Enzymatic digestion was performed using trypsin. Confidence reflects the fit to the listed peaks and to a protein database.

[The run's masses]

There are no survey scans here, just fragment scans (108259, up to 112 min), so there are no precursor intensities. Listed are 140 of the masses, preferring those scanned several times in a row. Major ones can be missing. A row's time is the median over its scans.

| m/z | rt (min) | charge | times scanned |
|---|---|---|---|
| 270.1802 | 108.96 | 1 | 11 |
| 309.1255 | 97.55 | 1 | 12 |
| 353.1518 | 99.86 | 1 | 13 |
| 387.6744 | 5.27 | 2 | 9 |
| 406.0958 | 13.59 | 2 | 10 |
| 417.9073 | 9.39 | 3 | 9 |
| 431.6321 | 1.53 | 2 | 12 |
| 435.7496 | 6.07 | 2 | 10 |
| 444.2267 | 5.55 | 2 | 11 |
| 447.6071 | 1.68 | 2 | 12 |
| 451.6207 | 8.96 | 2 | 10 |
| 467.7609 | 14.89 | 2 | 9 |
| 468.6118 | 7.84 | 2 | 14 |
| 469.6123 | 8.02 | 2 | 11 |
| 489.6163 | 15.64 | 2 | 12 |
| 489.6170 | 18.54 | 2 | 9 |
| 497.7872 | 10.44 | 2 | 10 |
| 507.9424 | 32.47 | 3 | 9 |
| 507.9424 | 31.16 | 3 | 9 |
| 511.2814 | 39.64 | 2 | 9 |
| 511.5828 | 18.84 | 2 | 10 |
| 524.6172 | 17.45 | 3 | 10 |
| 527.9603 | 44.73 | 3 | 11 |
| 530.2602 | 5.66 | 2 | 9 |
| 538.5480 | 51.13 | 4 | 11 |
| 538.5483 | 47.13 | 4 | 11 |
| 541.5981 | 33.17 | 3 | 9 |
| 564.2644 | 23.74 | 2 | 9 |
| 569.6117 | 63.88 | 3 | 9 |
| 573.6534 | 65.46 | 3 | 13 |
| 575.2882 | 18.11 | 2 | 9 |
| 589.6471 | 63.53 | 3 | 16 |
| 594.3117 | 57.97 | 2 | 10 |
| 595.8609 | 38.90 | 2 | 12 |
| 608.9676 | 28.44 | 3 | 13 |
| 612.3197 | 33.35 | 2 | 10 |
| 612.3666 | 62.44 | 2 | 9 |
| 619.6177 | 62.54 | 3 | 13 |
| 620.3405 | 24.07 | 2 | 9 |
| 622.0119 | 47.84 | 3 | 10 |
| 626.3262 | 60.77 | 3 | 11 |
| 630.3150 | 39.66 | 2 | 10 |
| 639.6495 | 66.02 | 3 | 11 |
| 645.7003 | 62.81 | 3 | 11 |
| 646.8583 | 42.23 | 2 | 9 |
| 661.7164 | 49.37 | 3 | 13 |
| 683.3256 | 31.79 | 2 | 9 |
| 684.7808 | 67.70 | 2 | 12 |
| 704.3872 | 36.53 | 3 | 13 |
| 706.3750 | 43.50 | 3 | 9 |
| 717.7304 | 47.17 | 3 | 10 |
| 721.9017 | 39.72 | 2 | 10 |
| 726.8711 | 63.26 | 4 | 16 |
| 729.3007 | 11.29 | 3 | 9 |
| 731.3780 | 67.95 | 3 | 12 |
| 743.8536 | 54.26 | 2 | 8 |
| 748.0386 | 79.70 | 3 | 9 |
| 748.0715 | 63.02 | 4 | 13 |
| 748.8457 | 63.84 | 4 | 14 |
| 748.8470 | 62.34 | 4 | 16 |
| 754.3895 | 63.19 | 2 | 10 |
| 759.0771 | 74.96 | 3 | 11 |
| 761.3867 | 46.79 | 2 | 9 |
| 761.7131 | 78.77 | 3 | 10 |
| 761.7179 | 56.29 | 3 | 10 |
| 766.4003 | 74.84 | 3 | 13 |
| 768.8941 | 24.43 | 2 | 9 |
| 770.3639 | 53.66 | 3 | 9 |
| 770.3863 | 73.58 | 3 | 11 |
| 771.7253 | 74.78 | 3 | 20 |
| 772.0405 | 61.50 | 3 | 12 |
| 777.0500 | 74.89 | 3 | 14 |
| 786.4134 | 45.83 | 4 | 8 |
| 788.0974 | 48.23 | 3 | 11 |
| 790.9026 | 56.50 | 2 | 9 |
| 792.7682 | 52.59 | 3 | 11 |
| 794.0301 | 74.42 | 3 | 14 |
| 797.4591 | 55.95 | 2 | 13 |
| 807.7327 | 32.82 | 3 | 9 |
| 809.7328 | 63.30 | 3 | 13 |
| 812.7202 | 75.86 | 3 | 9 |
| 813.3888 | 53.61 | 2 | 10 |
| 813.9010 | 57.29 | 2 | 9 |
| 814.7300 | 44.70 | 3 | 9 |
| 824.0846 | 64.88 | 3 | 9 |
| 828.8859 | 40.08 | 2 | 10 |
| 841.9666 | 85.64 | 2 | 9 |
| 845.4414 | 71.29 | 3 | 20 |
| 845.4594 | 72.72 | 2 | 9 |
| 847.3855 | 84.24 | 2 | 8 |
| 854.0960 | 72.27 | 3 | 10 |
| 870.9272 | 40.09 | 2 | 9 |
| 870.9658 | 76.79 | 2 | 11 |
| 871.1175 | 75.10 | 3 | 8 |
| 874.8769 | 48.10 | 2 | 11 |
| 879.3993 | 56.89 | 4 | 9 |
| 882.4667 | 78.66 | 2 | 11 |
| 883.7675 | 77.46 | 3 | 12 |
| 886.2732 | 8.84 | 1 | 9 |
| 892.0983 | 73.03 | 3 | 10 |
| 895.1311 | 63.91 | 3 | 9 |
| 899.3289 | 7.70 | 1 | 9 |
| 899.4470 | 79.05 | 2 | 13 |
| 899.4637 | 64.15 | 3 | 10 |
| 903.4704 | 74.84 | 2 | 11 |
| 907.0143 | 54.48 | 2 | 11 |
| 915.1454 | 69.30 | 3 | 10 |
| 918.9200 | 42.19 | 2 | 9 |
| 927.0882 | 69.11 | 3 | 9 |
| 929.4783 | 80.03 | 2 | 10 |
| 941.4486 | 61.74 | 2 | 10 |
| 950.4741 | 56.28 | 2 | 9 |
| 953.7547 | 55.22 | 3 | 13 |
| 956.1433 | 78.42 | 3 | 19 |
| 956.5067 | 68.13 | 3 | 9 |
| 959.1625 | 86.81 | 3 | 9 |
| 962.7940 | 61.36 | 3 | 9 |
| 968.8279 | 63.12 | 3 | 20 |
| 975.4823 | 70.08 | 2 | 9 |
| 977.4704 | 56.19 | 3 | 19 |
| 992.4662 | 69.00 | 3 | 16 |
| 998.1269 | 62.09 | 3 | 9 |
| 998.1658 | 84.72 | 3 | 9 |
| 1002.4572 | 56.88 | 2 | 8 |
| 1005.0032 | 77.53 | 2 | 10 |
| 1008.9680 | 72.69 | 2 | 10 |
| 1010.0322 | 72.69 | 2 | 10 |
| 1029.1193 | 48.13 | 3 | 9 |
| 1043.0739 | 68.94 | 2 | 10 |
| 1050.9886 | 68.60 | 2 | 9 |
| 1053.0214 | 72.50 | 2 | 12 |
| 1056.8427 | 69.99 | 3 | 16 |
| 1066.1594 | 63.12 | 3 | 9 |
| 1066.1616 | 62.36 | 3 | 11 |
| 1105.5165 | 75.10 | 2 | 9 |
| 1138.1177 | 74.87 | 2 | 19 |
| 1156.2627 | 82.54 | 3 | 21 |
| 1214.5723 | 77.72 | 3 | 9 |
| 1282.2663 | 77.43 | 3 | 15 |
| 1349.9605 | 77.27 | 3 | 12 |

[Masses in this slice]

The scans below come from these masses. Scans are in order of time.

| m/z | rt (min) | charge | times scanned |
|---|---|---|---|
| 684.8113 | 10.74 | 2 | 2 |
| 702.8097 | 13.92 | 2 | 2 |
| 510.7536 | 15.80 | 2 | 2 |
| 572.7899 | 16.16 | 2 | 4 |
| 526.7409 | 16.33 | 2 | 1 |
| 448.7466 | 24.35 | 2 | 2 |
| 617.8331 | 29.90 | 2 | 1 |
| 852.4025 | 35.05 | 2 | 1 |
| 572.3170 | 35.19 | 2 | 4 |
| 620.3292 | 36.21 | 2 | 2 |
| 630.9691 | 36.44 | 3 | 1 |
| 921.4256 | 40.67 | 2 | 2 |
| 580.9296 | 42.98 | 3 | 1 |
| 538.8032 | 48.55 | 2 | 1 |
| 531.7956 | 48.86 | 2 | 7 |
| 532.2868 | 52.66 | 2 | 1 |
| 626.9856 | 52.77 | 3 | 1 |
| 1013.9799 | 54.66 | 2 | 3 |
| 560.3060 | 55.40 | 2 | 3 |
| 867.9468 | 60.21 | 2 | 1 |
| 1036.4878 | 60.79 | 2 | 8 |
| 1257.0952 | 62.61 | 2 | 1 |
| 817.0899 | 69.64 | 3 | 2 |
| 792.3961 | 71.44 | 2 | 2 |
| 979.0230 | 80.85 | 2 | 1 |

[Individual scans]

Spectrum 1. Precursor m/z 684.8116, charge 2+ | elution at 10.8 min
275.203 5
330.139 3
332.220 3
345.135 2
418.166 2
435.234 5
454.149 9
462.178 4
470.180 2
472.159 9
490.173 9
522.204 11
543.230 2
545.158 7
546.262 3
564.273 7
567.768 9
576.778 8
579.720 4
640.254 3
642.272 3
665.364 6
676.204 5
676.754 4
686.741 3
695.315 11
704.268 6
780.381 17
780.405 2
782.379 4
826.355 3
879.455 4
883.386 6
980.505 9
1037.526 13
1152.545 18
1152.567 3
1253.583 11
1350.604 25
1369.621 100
Candidates, best first: {"DTDGTVDFGEGKK": 0.99}
What each peak is:
ion	m/z
y2	275.203
y3	332.220
y6	665.364
y7	780.381
y8	879.455
y9	980.505
y10	1037.526
y11	1152.545
y11 2+	576.778
y12	1253.583
b5	490.173
b7	704.268
y11-H2O 2+	567.768
b5-H2O	472.159
a5	462.178

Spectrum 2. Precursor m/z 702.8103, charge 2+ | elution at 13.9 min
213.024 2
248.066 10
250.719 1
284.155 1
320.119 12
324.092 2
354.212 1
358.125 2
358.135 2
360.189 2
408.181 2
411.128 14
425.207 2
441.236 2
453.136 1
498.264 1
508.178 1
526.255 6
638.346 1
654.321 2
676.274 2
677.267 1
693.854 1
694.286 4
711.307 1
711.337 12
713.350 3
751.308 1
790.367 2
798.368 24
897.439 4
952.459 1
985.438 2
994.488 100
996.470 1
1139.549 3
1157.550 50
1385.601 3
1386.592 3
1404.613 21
Candidates, best first: {"SC(+57.02)YPVSGQTYSR": 0.99}
What each peak is:
ion	m/z
y3	425.207
y4	526.255
y5	654.321
y6	711.337
y7	798.368
y8	897.439
y9	994.488
y10	1157.550
b2	248.066
b3	411.128
b4	508.178
b6	694.286
b7	751.308
y3-NH3	408.181
y10-H2O	1139.549
b6-H2O	676.274
p	1404.613
internal YPV	360.189

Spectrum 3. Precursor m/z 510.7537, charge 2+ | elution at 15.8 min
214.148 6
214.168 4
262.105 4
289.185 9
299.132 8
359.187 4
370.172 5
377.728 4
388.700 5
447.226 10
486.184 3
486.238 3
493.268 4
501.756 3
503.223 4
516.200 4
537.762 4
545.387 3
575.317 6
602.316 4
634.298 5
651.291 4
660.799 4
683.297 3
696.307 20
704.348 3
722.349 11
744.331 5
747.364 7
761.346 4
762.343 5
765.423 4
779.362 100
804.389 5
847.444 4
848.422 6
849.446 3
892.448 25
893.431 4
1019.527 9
Candidates, best first: no reliable match

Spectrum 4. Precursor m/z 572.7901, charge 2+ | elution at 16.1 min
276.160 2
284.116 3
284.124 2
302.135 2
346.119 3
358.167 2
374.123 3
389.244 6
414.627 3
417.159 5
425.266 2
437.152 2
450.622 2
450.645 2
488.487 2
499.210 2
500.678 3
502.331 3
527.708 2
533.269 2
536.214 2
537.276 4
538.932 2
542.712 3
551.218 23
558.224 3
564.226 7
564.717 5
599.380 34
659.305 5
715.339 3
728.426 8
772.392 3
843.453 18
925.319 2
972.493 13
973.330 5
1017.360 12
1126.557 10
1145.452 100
Candidates, best first: {"ATEDEPIITR": 0.99}
What each peak is:
ion	m/z
y3	389.244
y4	502.331
y5	599.380
y6	728.426
y7	843.453
y8	972.493
y9 2+	537.276
b3	302.135
b4	417.159
b3-H2O	284.124

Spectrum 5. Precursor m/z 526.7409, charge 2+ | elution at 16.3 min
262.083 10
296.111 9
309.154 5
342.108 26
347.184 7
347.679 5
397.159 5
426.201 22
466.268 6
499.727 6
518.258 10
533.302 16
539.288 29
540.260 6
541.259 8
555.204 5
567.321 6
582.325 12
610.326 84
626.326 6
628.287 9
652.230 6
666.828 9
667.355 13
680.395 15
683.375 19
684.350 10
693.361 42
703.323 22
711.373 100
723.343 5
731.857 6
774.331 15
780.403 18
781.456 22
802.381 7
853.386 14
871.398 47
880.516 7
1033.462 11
Candidates, best first: {"RPGDIATC(+57.02)Y": 0.98}
What each peak is:
ion	m/z
y2	342.108
b4	426.201
b5	539.288
b6	610.326
b7	711.373
b8	871.398
b7-H2O	693.361
b7-H2O 2+	347.184
b7-NH3 2+	347.679
b8-H2O	853.386
a7	683.375
internal TC(+57.02)	262.083

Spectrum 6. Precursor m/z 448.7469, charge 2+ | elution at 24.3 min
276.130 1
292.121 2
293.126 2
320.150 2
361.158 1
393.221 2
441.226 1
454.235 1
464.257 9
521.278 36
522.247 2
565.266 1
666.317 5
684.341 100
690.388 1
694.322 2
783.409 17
Candidates, best first: {"IVYGAFAR": 0.99}
What each peak is:
ion	m/z
y3	393.221
y4	464.257
y5	521.278
y6	684.341
y7	783.409
internal GAF	276.130

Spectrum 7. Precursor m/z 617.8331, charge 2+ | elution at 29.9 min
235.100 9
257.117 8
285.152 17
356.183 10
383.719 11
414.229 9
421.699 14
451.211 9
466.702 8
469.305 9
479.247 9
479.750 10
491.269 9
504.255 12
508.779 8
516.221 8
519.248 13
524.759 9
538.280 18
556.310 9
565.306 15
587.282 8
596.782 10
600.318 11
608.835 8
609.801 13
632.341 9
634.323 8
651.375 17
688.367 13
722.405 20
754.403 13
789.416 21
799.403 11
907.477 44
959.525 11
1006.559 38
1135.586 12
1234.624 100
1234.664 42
Candidates, best first: {"VEVGQAIYVEK": 0.99}
What each peak is:
ion	m/z
y4	538.280
y5	651.375
y6	722.405
y8	907.477
y9	1006.559
y10	1135.586
b9	959.525
p-H2O 2+	608.835
p	1234.664
internal VGQ	285.152

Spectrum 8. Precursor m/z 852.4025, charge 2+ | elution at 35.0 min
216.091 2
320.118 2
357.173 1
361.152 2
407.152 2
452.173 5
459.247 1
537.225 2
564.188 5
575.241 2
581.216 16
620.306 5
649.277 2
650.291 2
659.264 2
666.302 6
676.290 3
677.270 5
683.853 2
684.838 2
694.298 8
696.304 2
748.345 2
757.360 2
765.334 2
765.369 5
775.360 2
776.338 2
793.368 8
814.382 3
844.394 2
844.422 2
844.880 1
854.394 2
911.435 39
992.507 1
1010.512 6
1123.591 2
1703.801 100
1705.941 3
Candidates, best first: {"SSYNEIVPGHMNLDK": 0.99}
What each peak is:
ion	m/z
y5	620.306
y6	757.360
y7	814.382
y8	911.435
y9	1010.512
y10	1123.591
y13 2+	765.369
b4	452.173
b5	581.216
b6	694.298
b7	793.368
b3-H2O	320.118
b5-NH3	564.188
b6-H2O	676.290
b6-NH3	677.270
b7-H2O	775.360
b7-NH3	776.338
a6	666.302
p	1703.801
internal NEI	357.173
internal YNE	407.152
internal PGHMN	537.225

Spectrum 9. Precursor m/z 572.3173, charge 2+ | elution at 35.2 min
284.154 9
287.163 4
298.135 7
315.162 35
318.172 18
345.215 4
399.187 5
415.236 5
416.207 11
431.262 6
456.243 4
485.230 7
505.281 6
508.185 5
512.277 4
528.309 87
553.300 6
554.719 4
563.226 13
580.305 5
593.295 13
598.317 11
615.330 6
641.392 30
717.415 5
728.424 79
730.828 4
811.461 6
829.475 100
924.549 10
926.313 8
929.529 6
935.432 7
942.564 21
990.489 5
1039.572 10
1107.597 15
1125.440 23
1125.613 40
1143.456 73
Candidates, best first: {"NSLTSLPIGGGK": 0.99}
What each peak is:
ion	m/z
y4	318.172
y5	431.262
y6	528.309
y7	641.392
y8	728.424
y9	829.475
y9 2+	415.236
y10	942.564
b3	315.162
b4	416.207
y9-H2O	811.461
y10-H2O	924.549
b3-NH3	298.135
b4-NH3	399.187
b5-H2O	485.230
b6-H2O	598.317

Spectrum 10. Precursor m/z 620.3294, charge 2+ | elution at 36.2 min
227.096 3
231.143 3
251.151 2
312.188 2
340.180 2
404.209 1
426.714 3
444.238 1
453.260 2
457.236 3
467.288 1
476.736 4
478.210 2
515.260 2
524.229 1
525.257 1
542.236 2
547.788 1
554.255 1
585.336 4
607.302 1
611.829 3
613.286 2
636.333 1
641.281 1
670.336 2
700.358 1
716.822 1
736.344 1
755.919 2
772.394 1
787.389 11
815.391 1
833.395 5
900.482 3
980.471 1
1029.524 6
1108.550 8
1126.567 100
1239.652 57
Candidates, best first: {"IPELSDKYFK": 0.99}
What each peak is:
ion	m/z
y3	457.236
y4	585.336
y5	700.358
y6	787.389
y7	900.482
y8	1029.524
y8 2+	515.260
y9	1126.567
b3	340.180
b4	453.260
y9-H2O	1108.550
a3	312.188
p	1239.652
internal LSDK	444.238
internal DKYF	554.255
internal PELSDK	670.336

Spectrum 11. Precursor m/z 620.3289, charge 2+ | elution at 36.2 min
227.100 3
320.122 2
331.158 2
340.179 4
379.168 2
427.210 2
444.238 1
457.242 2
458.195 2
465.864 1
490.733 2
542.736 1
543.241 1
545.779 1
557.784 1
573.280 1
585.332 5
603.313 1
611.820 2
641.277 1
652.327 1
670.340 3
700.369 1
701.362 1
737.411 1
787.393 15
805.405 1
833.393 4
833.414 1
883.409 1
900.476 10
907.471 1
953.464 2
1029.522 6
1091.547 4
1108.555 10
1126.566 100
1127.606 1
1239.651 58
The same precursor as scan 10 and at about the same time. Shared peaks include scan 10's b3, y3, y4, y5, y6, y7, y8 and y9.
Candidates, best first: {"IPELSDKYFK": 0.99}
What each peak is:
ion	m/z
y3	457.242
y4	585.332
y5	700.369
y6	787.393
y7	900.476
y8	1029.522
y9	1126.566
b3	340.179
y9-H2O	1108.555
p-NH3 2+	611.820
p	1239.651
internal PE	227.100
internal SDK	331.158
internal PELSDK	670.340

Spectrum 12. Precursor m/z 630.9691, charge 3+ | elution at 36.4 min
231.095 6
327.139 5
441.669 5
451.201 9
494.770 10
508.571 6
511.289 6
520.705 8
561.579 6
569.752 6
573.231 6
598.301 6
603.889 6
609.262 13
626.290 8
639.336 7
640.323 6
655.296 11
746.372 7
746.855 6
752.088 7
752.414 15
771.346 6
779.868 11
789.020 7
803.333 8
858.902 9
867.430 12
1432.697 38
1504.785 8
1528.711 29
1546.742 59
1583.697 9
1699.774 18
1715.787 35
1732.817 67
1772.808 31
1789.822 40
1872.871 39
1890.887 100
Candidates, best first: {"TGWNNENSHVIEYSLK": 0.99}
What each peak is:
ion	m/z
y5	639.336
y6	752.414
y8 2+	494.770
y12	1432.697
y13	1546.742
y14	1732.817
y15	1789.822
b5	573.231
b9 2+	520.705
y13-H2O	1528.711
y14-NH3	1715.787
y15-NH3	1772.808
b3-H2O	327.139
p	1890.887

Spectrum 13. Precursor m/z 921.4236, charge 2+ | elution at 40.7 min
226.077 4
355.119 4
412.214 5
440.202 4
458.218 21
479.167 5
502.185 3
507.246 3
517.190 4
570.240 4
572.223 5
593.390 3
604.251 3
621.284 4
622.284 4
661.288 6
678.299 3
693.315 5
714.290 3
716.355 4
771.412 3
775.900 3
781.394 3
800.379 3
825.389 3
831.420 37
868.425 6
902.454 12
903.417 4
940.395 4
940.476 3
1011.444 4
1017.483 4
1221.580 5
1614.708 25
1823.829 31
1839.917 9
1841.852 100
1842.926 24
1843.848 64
Candidates, best first: {"LNTEYGFDAPGSSENLK": 0.90}
What each peak is:
ion	m/z
y8	831.420
y9	902.454
y10	1017.483
y12	1221.580
y15	1614.708
b4	458.218
b5	621.284
b6	678.299
b7	825.389
b8	940.395
b9	1011.444
y7-H2O	716.355
b5-NH3	604.251
b6-NH3	661.288
p	1841.852

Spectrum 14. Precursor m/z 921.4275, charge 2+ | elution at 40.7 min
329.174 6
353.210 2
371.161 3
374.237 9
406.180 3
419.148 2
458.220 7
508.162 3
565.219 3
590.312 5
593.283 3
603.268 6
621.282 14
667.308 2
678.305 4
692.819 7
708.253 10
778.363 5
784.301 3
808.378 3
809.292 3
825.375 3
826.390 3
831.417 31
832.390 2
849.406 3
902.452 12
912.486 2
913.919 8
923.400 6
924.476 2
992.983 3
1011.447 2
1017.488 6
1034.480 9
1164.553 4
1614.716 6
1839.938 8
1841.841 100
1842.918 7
Same precursor as scan 13 and at about the same time. The peaks in common include scan 13's b5, b6, b7, b9, y8, y9, y10 and y15.
Candidates, best first: {"LNTEYGFDAPGSSENLK": 0.99}
What each peak is:
ion	m/z
y3	374.237
y5	590.312
y8	831.417
y9	902.452
y10	1017.488
y11	1164.553
y13 2+	692.819
y15	1614.716
b4	458.220
b5	621.282
b6	678.305
b7	825.375
b9	1011.447
b5-H2O	603.268
p	1841.841

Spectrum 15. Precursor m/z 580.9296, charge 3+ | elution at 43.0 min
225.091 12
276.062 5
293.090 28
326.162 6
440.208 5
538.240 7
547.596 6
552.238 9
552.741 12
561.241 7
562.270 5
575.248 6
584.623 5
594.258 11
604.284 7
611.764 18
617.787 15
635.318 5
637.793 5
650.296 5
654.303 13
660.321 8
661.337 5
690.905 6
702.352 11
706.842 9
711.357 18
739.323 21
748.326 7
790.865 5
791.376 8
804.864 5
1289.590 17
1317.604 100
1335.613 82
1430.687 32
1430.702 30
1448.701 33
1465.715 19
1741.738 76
Candidates, best first: {"SHFFDKETELTIC(+57.02)N": 0.90}
What each peak is:
ion	m/z
y2	293.090
b9 2+	561.241
b10 2+	617.787
b11	1335.613
b12	1448.701
b13 2+	804.864
y2-NH3	276.062
b9-H2O 2+	552.238
b11-H2O	1317.604
b12-H2O	1430.702
b9-H2O 2+ isotope	552.741

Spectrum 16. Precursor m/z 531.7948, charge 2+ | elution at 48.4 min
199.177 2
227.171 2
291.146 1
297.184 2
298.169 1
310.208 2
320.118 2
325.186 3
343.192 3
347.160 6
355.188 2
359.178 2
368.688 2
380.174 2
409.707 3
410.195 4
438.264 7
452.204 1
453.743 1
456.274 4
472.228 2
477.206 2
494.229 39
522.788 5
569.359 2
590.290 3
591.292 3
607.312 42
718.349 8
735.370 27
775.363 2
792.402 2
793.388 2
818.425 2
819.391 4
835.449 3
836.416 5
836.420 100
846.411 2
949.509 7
Candidates, best first: {"LITQLFGDR": 0.99}
What each peak is:
ion	m/z
y3	347.160
y4	494.229
y5	607.312
y6	735.370
y7	836.420
y8	949.509
b2	227.171
b4	456.274
b5	569.359
y4-NH3	477.206
y5-NH3	590.290
y6-NH3	718.349
y6-H2O 2+	359.178
y7-NH3	819.391
y7-H2O 2+	409.707
y7-NH3 2+	410.195
b3-H2O	310.208
b4-H2O	438.264
a2	199.177
p-H2O 2+	522.788
internal FGD	320.118
internal ITQ	343.192

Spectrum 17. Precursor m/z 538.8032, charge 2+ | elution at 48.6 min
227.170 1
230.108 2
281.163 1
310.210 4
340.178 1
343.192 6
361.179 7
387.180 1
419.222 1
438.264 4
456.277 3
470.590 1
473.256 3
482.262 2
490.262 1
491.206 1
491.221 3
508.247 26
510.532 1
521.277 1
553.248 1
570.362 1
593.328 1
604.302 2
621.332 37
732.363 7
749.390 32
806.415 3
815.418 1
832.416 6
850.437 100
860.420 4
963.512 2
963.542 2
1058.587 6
Candidates, best first: unknown

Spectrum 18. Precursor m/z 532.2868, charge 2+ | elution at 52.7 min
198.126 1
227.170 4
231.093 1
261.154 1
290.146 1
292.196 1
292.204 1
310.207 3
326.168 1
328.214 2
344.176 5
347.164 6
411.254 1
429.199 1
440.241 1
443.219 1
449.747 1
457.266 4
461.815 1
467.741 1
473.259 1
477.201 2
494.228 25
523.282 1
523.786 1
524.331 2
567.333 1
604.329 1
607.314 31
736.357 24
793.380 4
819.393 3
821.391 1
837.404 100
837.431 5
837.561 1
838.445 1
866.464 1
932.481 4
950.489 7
Against scan 16, the neutral mass is about 0.98 Da heavier. The peaks in common include that scan's b2, y3, y4 and y5. Moved by the same mass: scan 16's b4 to 457.266, y6 to 736.357, y7 to 837.404, y8 to 950.489.
Candidates, best first: {"LITQ(+0.98)LFGDR": 0.99}
What each peak is:
ion	m/z
y2	290.146
y3	347.164
y4	494.228
y5	607.314
y6	736.357
y7	837.404
y8	950.489
b2	227.170
b4	457.266
y4-NH3	477.201
y7-H2O	819.393
y8-H2O	932.481
b3-H2O	310.207
b4-NH3	440.241
p-H2O 2+	523.282
internal ITQ(+0.98)-H2O	326.168
internal ITQ(+0.98)	344.176

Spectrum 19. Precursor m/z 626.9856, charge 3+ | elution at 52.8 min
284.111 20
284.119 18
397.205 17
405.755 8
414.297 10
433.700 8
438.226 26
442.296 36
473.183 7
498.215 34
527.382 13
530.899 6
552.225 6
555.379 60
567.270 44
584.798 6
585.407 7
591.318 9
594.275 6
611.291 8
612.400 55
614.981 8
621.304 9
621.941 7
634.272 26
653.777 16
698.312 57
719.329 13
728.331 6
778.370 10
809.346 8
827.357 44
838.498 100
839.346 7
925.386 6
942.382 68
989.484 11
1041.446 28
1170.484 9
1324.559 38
Candidates, best first: {"KITVIGPEVDEMEFGSK": 0.99}
What each peak is:
ion	m/z
y4	438.226
y5	567.270
y6	698.312
y7	827.357
y8	942.382
y9	1041.446
y10	1170.484
y11 2+	634.272
y12	1324.559
y13 2+	719.329
b4	442.296
b5	555.379
b6	612.400
b8	838.498
b11 2+	591.318
y7-H2O	809.346
y12-H2O 2+	653.777
a5	527.382
p-NH3 3+	621.304
internal GPE	284.119
internal IGPE	397.205
internal EVDE	473.183

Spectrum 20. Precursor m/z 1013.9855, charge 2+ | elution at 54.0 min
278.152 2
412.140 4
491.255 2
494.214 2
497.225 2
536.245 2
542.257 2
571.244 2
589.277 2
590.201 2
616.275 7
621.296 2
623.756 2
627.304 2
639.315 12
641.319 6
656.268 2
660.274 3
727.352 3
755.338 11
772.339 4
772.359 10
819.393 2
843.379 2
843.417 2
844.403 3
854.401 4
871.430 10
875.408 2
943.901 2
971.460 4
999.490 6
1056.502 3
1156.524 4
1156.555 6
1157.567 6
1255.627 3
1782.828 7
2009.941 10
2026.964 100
Candidates, best first: {"IMQENGVVGAGGAGFPTYMK": 0.99}
What each peak is:
ion	m/z
y2	278.152
y4	542.257
y5	639.315
y7	843.417
y9	971.460
y12	1156.555
y13	1255.627
y18	1782.828
b5	616.275
b7	772.359
b8	871.430
b10	999.490
b11	1056.502
y5-H2O	621.296
y17-NH3 2+	819.393
b6-NH3	656.268
b7-NH3	755.338
b8-NH3	854.401
p	2026.964
y12 isotope	1157.567

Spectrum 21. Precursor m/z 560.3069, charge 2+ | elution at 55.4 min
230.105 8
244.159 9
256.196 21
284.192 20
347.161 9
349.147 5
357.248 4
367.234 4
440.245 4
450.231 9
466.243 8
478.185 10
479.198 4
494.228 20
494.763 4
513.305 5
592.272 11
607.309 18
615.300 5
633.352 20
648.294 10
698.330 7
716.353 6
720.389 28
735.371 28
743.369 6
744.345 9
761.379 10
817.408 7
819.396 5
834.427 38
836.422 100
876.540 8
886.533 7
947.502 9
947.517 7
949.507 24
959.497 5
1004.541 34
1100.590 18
Relative to scan 16, the neutral mass is about 57.02 Da heavier. Shared peaks include scan 16's y3, y4, y5, y6, y7 and y8. Moved by the same mass: that scan's b2 to 284.192, b4 to 513.305.
Candidates, best first: {"(+57.02)-LITQLFGDR": 0.80, "anything else": 0.20}
What each peak is:
ion	m/z
y3	347.161
y4	494.228
y5	607.309
y6	735.371
y7	836.422
y8	949.507
b2	284.192
b4	513.305
y7-NH3	819.396
y8-H2O 2+	466.243
b3-H2O	367.234
a2	256.196
a3	357.248

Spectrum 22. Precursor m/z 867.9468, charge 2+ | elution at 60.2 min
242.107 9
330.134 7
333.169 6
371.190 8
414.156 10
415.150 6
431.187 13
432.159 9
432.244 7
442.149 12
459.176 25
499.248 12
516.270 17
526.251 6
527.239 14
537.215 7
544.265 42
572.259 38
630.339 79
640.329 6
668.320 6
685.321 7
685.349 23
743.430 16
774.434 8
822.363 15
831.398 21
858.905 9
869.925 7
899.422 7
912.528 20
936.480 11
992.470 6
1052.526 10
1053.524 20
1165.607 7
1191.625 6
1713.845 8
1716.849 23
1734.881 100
Candidates, best first: {"GTTGNIYDGLIPTVDAK": 0.90}
What each peak is:
ion	m/z
y4	432.244
y6	630.339
y7	743.430
y11	1191.625
b5	431.187
b6	544.265
b8	822.363
b10	992.470
y5-NH3	516.270
b5-NH3	414.156
b6-NH3	527.239
p	1734.881

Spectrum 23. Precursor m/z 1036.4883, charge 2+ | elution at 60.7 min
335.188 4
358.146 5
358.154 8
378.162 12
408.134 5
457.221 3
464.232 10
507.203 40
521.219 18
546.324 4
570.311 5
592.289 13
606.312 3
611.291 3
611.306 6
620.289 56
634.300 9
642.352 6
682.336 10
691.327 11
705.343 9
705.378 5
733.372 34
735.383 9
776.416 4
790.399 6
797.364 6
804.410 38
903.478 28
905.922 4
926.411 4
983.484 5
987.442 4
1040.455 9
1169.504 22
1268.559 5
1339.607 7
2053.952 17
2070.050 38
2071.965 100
Candidates, best first: unassigned

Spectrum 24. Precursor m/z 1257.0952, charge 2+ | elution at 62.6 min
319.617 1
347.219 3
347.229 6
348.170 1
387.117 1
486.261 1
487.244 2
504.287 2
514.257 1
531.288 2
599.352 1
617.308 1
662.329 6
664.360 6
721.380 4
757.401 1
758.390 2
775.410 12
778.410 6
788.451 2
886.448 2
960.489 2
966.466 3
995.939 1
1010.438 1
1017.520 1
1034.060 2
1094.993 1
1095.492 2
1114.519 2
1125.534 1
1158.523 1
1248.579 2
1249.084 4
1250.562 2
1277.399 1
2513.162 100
Candidates, best first: {"VINGFMIQGGC(+57.02)PDGTGMGGPGYSIK": 0.90}
What each peak is:
ion	m/z
y3	347.229
y6	664.360
y7	721.380
y8	778.410
y10	966.466
b5	531.288
b6	662.329
b7	775.410
b9	960.489
b10	1017.520
b5-NH3	514.257
b7-H2O	757.401
b7-NH3	758.390
b8-NH3	886.448
p-NH3 2+	1248.579
p-NH3 2+ isotope	1249.084

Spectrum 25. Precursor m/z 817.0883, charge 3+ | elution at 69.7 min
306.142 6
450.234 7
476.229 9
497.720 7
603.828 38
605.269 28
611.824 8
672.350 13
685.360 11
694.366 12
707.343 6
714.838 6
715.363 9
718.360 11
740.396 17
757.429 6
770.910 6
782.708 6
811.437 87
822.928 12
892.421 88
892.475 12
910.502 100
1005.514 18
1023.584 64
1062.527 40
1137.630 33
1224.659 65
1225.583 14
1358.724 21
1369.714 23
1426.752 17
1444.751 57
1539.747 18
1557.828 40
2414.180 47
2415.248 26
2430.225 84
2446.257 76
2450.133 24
Candidates, best first: {"RIDQINAVLNSYGISSIEEAEK": 0.99}
What each peak is:
ion	m/z
y4	476.229
y5	605.269
y6	718.360
y8	892.421
y9	1005.514
y10	1062.527
y11	1225.583
y14	1539.747
b6	740.396
b7	811.437
b8	910.502
b9	1023.584
b10	1137.630
b11	1224.659
b12 2+	694.366
b13	1444.751
b14	1557.828
b15 2+	822.928
b11-H2O 2+	603.828
b12-H2O	1369.714
b12-H2O 2+	685.360
b13-H2O	1426.752
b14-NH3 2+	770.910

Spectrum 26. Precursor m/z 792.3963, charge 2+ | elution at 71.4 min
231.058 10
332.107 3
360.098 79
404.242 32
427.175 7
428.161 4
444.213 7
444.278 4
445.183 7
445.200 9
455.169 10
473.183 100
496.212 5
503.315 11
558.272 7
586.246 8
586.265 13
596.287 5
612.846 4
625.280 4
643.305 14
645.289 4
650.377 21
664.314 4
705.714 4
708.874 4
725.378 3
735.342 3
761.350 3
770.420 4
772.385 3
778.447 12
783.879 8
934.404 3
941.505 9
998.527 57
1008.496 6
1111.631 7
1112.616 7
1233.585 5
Candidates, best first: {"DDEIIGYQFVSLGK": 0.99}
What each peak is:
ion	m/z
y4	404.242
y5	503.315
y6	650.377
y7	778.447
y8	941.505
y9	998.527
y10	1111.631
y11 2+	612.846
b2	231.058
b3	360.098
b4	473.183
b5	586.265
b8	934.404
b4-H2O	455.169
b6-H2O	625.280
a3	332.107
a5	558.272
p-NH3 2+	783.879
internal GYQF	496.212

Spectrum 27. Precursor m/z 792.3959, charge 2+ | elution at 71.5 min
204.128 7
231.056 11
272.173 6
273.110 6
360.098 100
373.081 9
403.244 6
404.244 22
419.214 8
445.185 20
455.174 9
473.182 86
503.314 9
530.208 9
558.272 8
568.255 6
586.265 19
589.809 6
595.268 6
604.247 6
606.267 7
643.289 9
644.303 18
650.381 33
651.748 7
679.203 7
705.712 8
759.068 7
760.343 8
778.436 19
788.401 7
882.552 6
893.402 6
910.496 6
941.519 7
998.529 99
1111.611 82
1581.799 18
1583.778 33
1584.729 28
The same precursor as scan 26 and at about the same time. The peaks in common include that scan's b5, y4, y5, y6, y7, y8, y9 and y10.
Candidates, best first: {"DDEIIGYQFVSLGK": 0.99}
What each peak is:
ion	m/z
y2	204.128
y4	404.244
y5	503.314
y6	650.381
y7	778.436
y8	941.519
y9	998.529
y10	1111.611
b2	231.056
b3	360.098
b4	473.182
b5	586.265
b6	643.289
b4-H2O	455.174
b5-H2O	568.255
a4	445.185
a5	558.272
p	1583.778

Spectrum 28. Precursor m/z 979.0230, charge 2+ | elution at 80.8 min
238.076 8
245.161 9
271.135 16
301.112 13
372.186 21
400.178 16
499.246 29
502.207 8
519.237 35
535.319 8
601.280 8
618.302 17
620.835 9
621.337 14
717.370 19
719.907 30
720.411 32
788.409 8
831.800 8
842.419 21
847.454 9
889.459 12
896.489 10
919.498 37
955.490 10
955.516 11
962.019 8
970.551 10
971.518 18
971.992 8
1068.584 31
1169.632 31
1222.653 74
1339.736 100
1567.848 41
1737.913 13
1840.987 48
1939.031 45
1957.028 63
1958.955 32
Candidates, best first: {"VPTPTGSTTILTAVVEGNVT": 0.90}
What each peak is:
ion	m/z
y5	519.237
y6	618.302
y7	717.370
y8	788.409
y9	889.459
b9	842.419
b11	1068.584
b12	1169.632
b14	1339.736
b16	1567.848
y4-H2O	372.186
y5-NH3	502.207
y6-NH3	601.280
b13-H2O	1222.653
p	1957.028
internal EGN	301.112
internal VEGN	400.178

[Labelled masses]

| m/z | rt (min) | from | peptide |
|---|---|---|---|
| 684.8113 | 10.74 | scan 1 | DTDGTVDFGEGKK |
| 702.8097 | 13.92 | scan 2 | SC(+57.02)YPVSGQTYSR |
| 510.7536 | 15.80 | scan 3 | unassigned |
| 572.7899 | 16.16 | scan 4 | ATEDEPIITR |
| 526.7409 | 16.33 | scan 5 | RPGDIATC(+57.02)Y |
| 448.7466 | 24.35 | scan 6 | IVYGAFAR |
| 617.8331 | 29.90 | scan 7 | VEVGQAIYVEK |
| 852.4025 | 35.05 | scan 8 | SSYNEIVPGHMNLDK |
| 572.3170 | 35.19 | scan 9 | NSLTSLPIGGGK |
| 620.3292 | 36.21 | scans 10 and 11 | IPELSDKYFK |
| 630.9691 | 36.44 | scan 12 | TGWNNENSHVIEYSLK |
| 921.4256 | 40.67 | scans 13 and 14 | LNTEYGFDAPGSSENLK |
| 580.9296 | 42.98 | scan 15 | SHFFDKETELTIC(+57.02)N |
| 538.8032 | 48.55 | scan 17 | unassigned |
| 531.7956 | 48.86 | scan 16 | LITQLFGDR |
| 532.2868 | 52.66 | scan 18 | LITQ(+0.98)LFGDR |
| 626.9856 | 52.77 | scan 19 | KITVIGPEVDEMEFGSK |
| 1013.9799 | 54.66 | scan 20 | IMQENGVVGAGGAGFPTYMK |
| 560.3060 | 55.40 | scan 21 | (+57.02)-LITQLFGDR (uncertain) |
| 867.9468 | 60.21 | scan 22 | GTTGNIYDGLIPTVDAK |
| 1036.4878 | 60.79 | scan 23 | unassigned |
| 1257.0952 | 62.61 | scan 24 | VINGFMIQGGC(+57.02)PDGTGMGGPGYSIK |
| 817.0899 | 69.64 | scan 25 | RIDQINAVLNSYGISSIEEAEK |
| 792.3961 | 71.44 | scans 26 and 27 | DDEIIGYQFVSLGK |
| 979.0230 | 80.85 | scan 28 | VPTPTGSTTILTAVVEGNVT |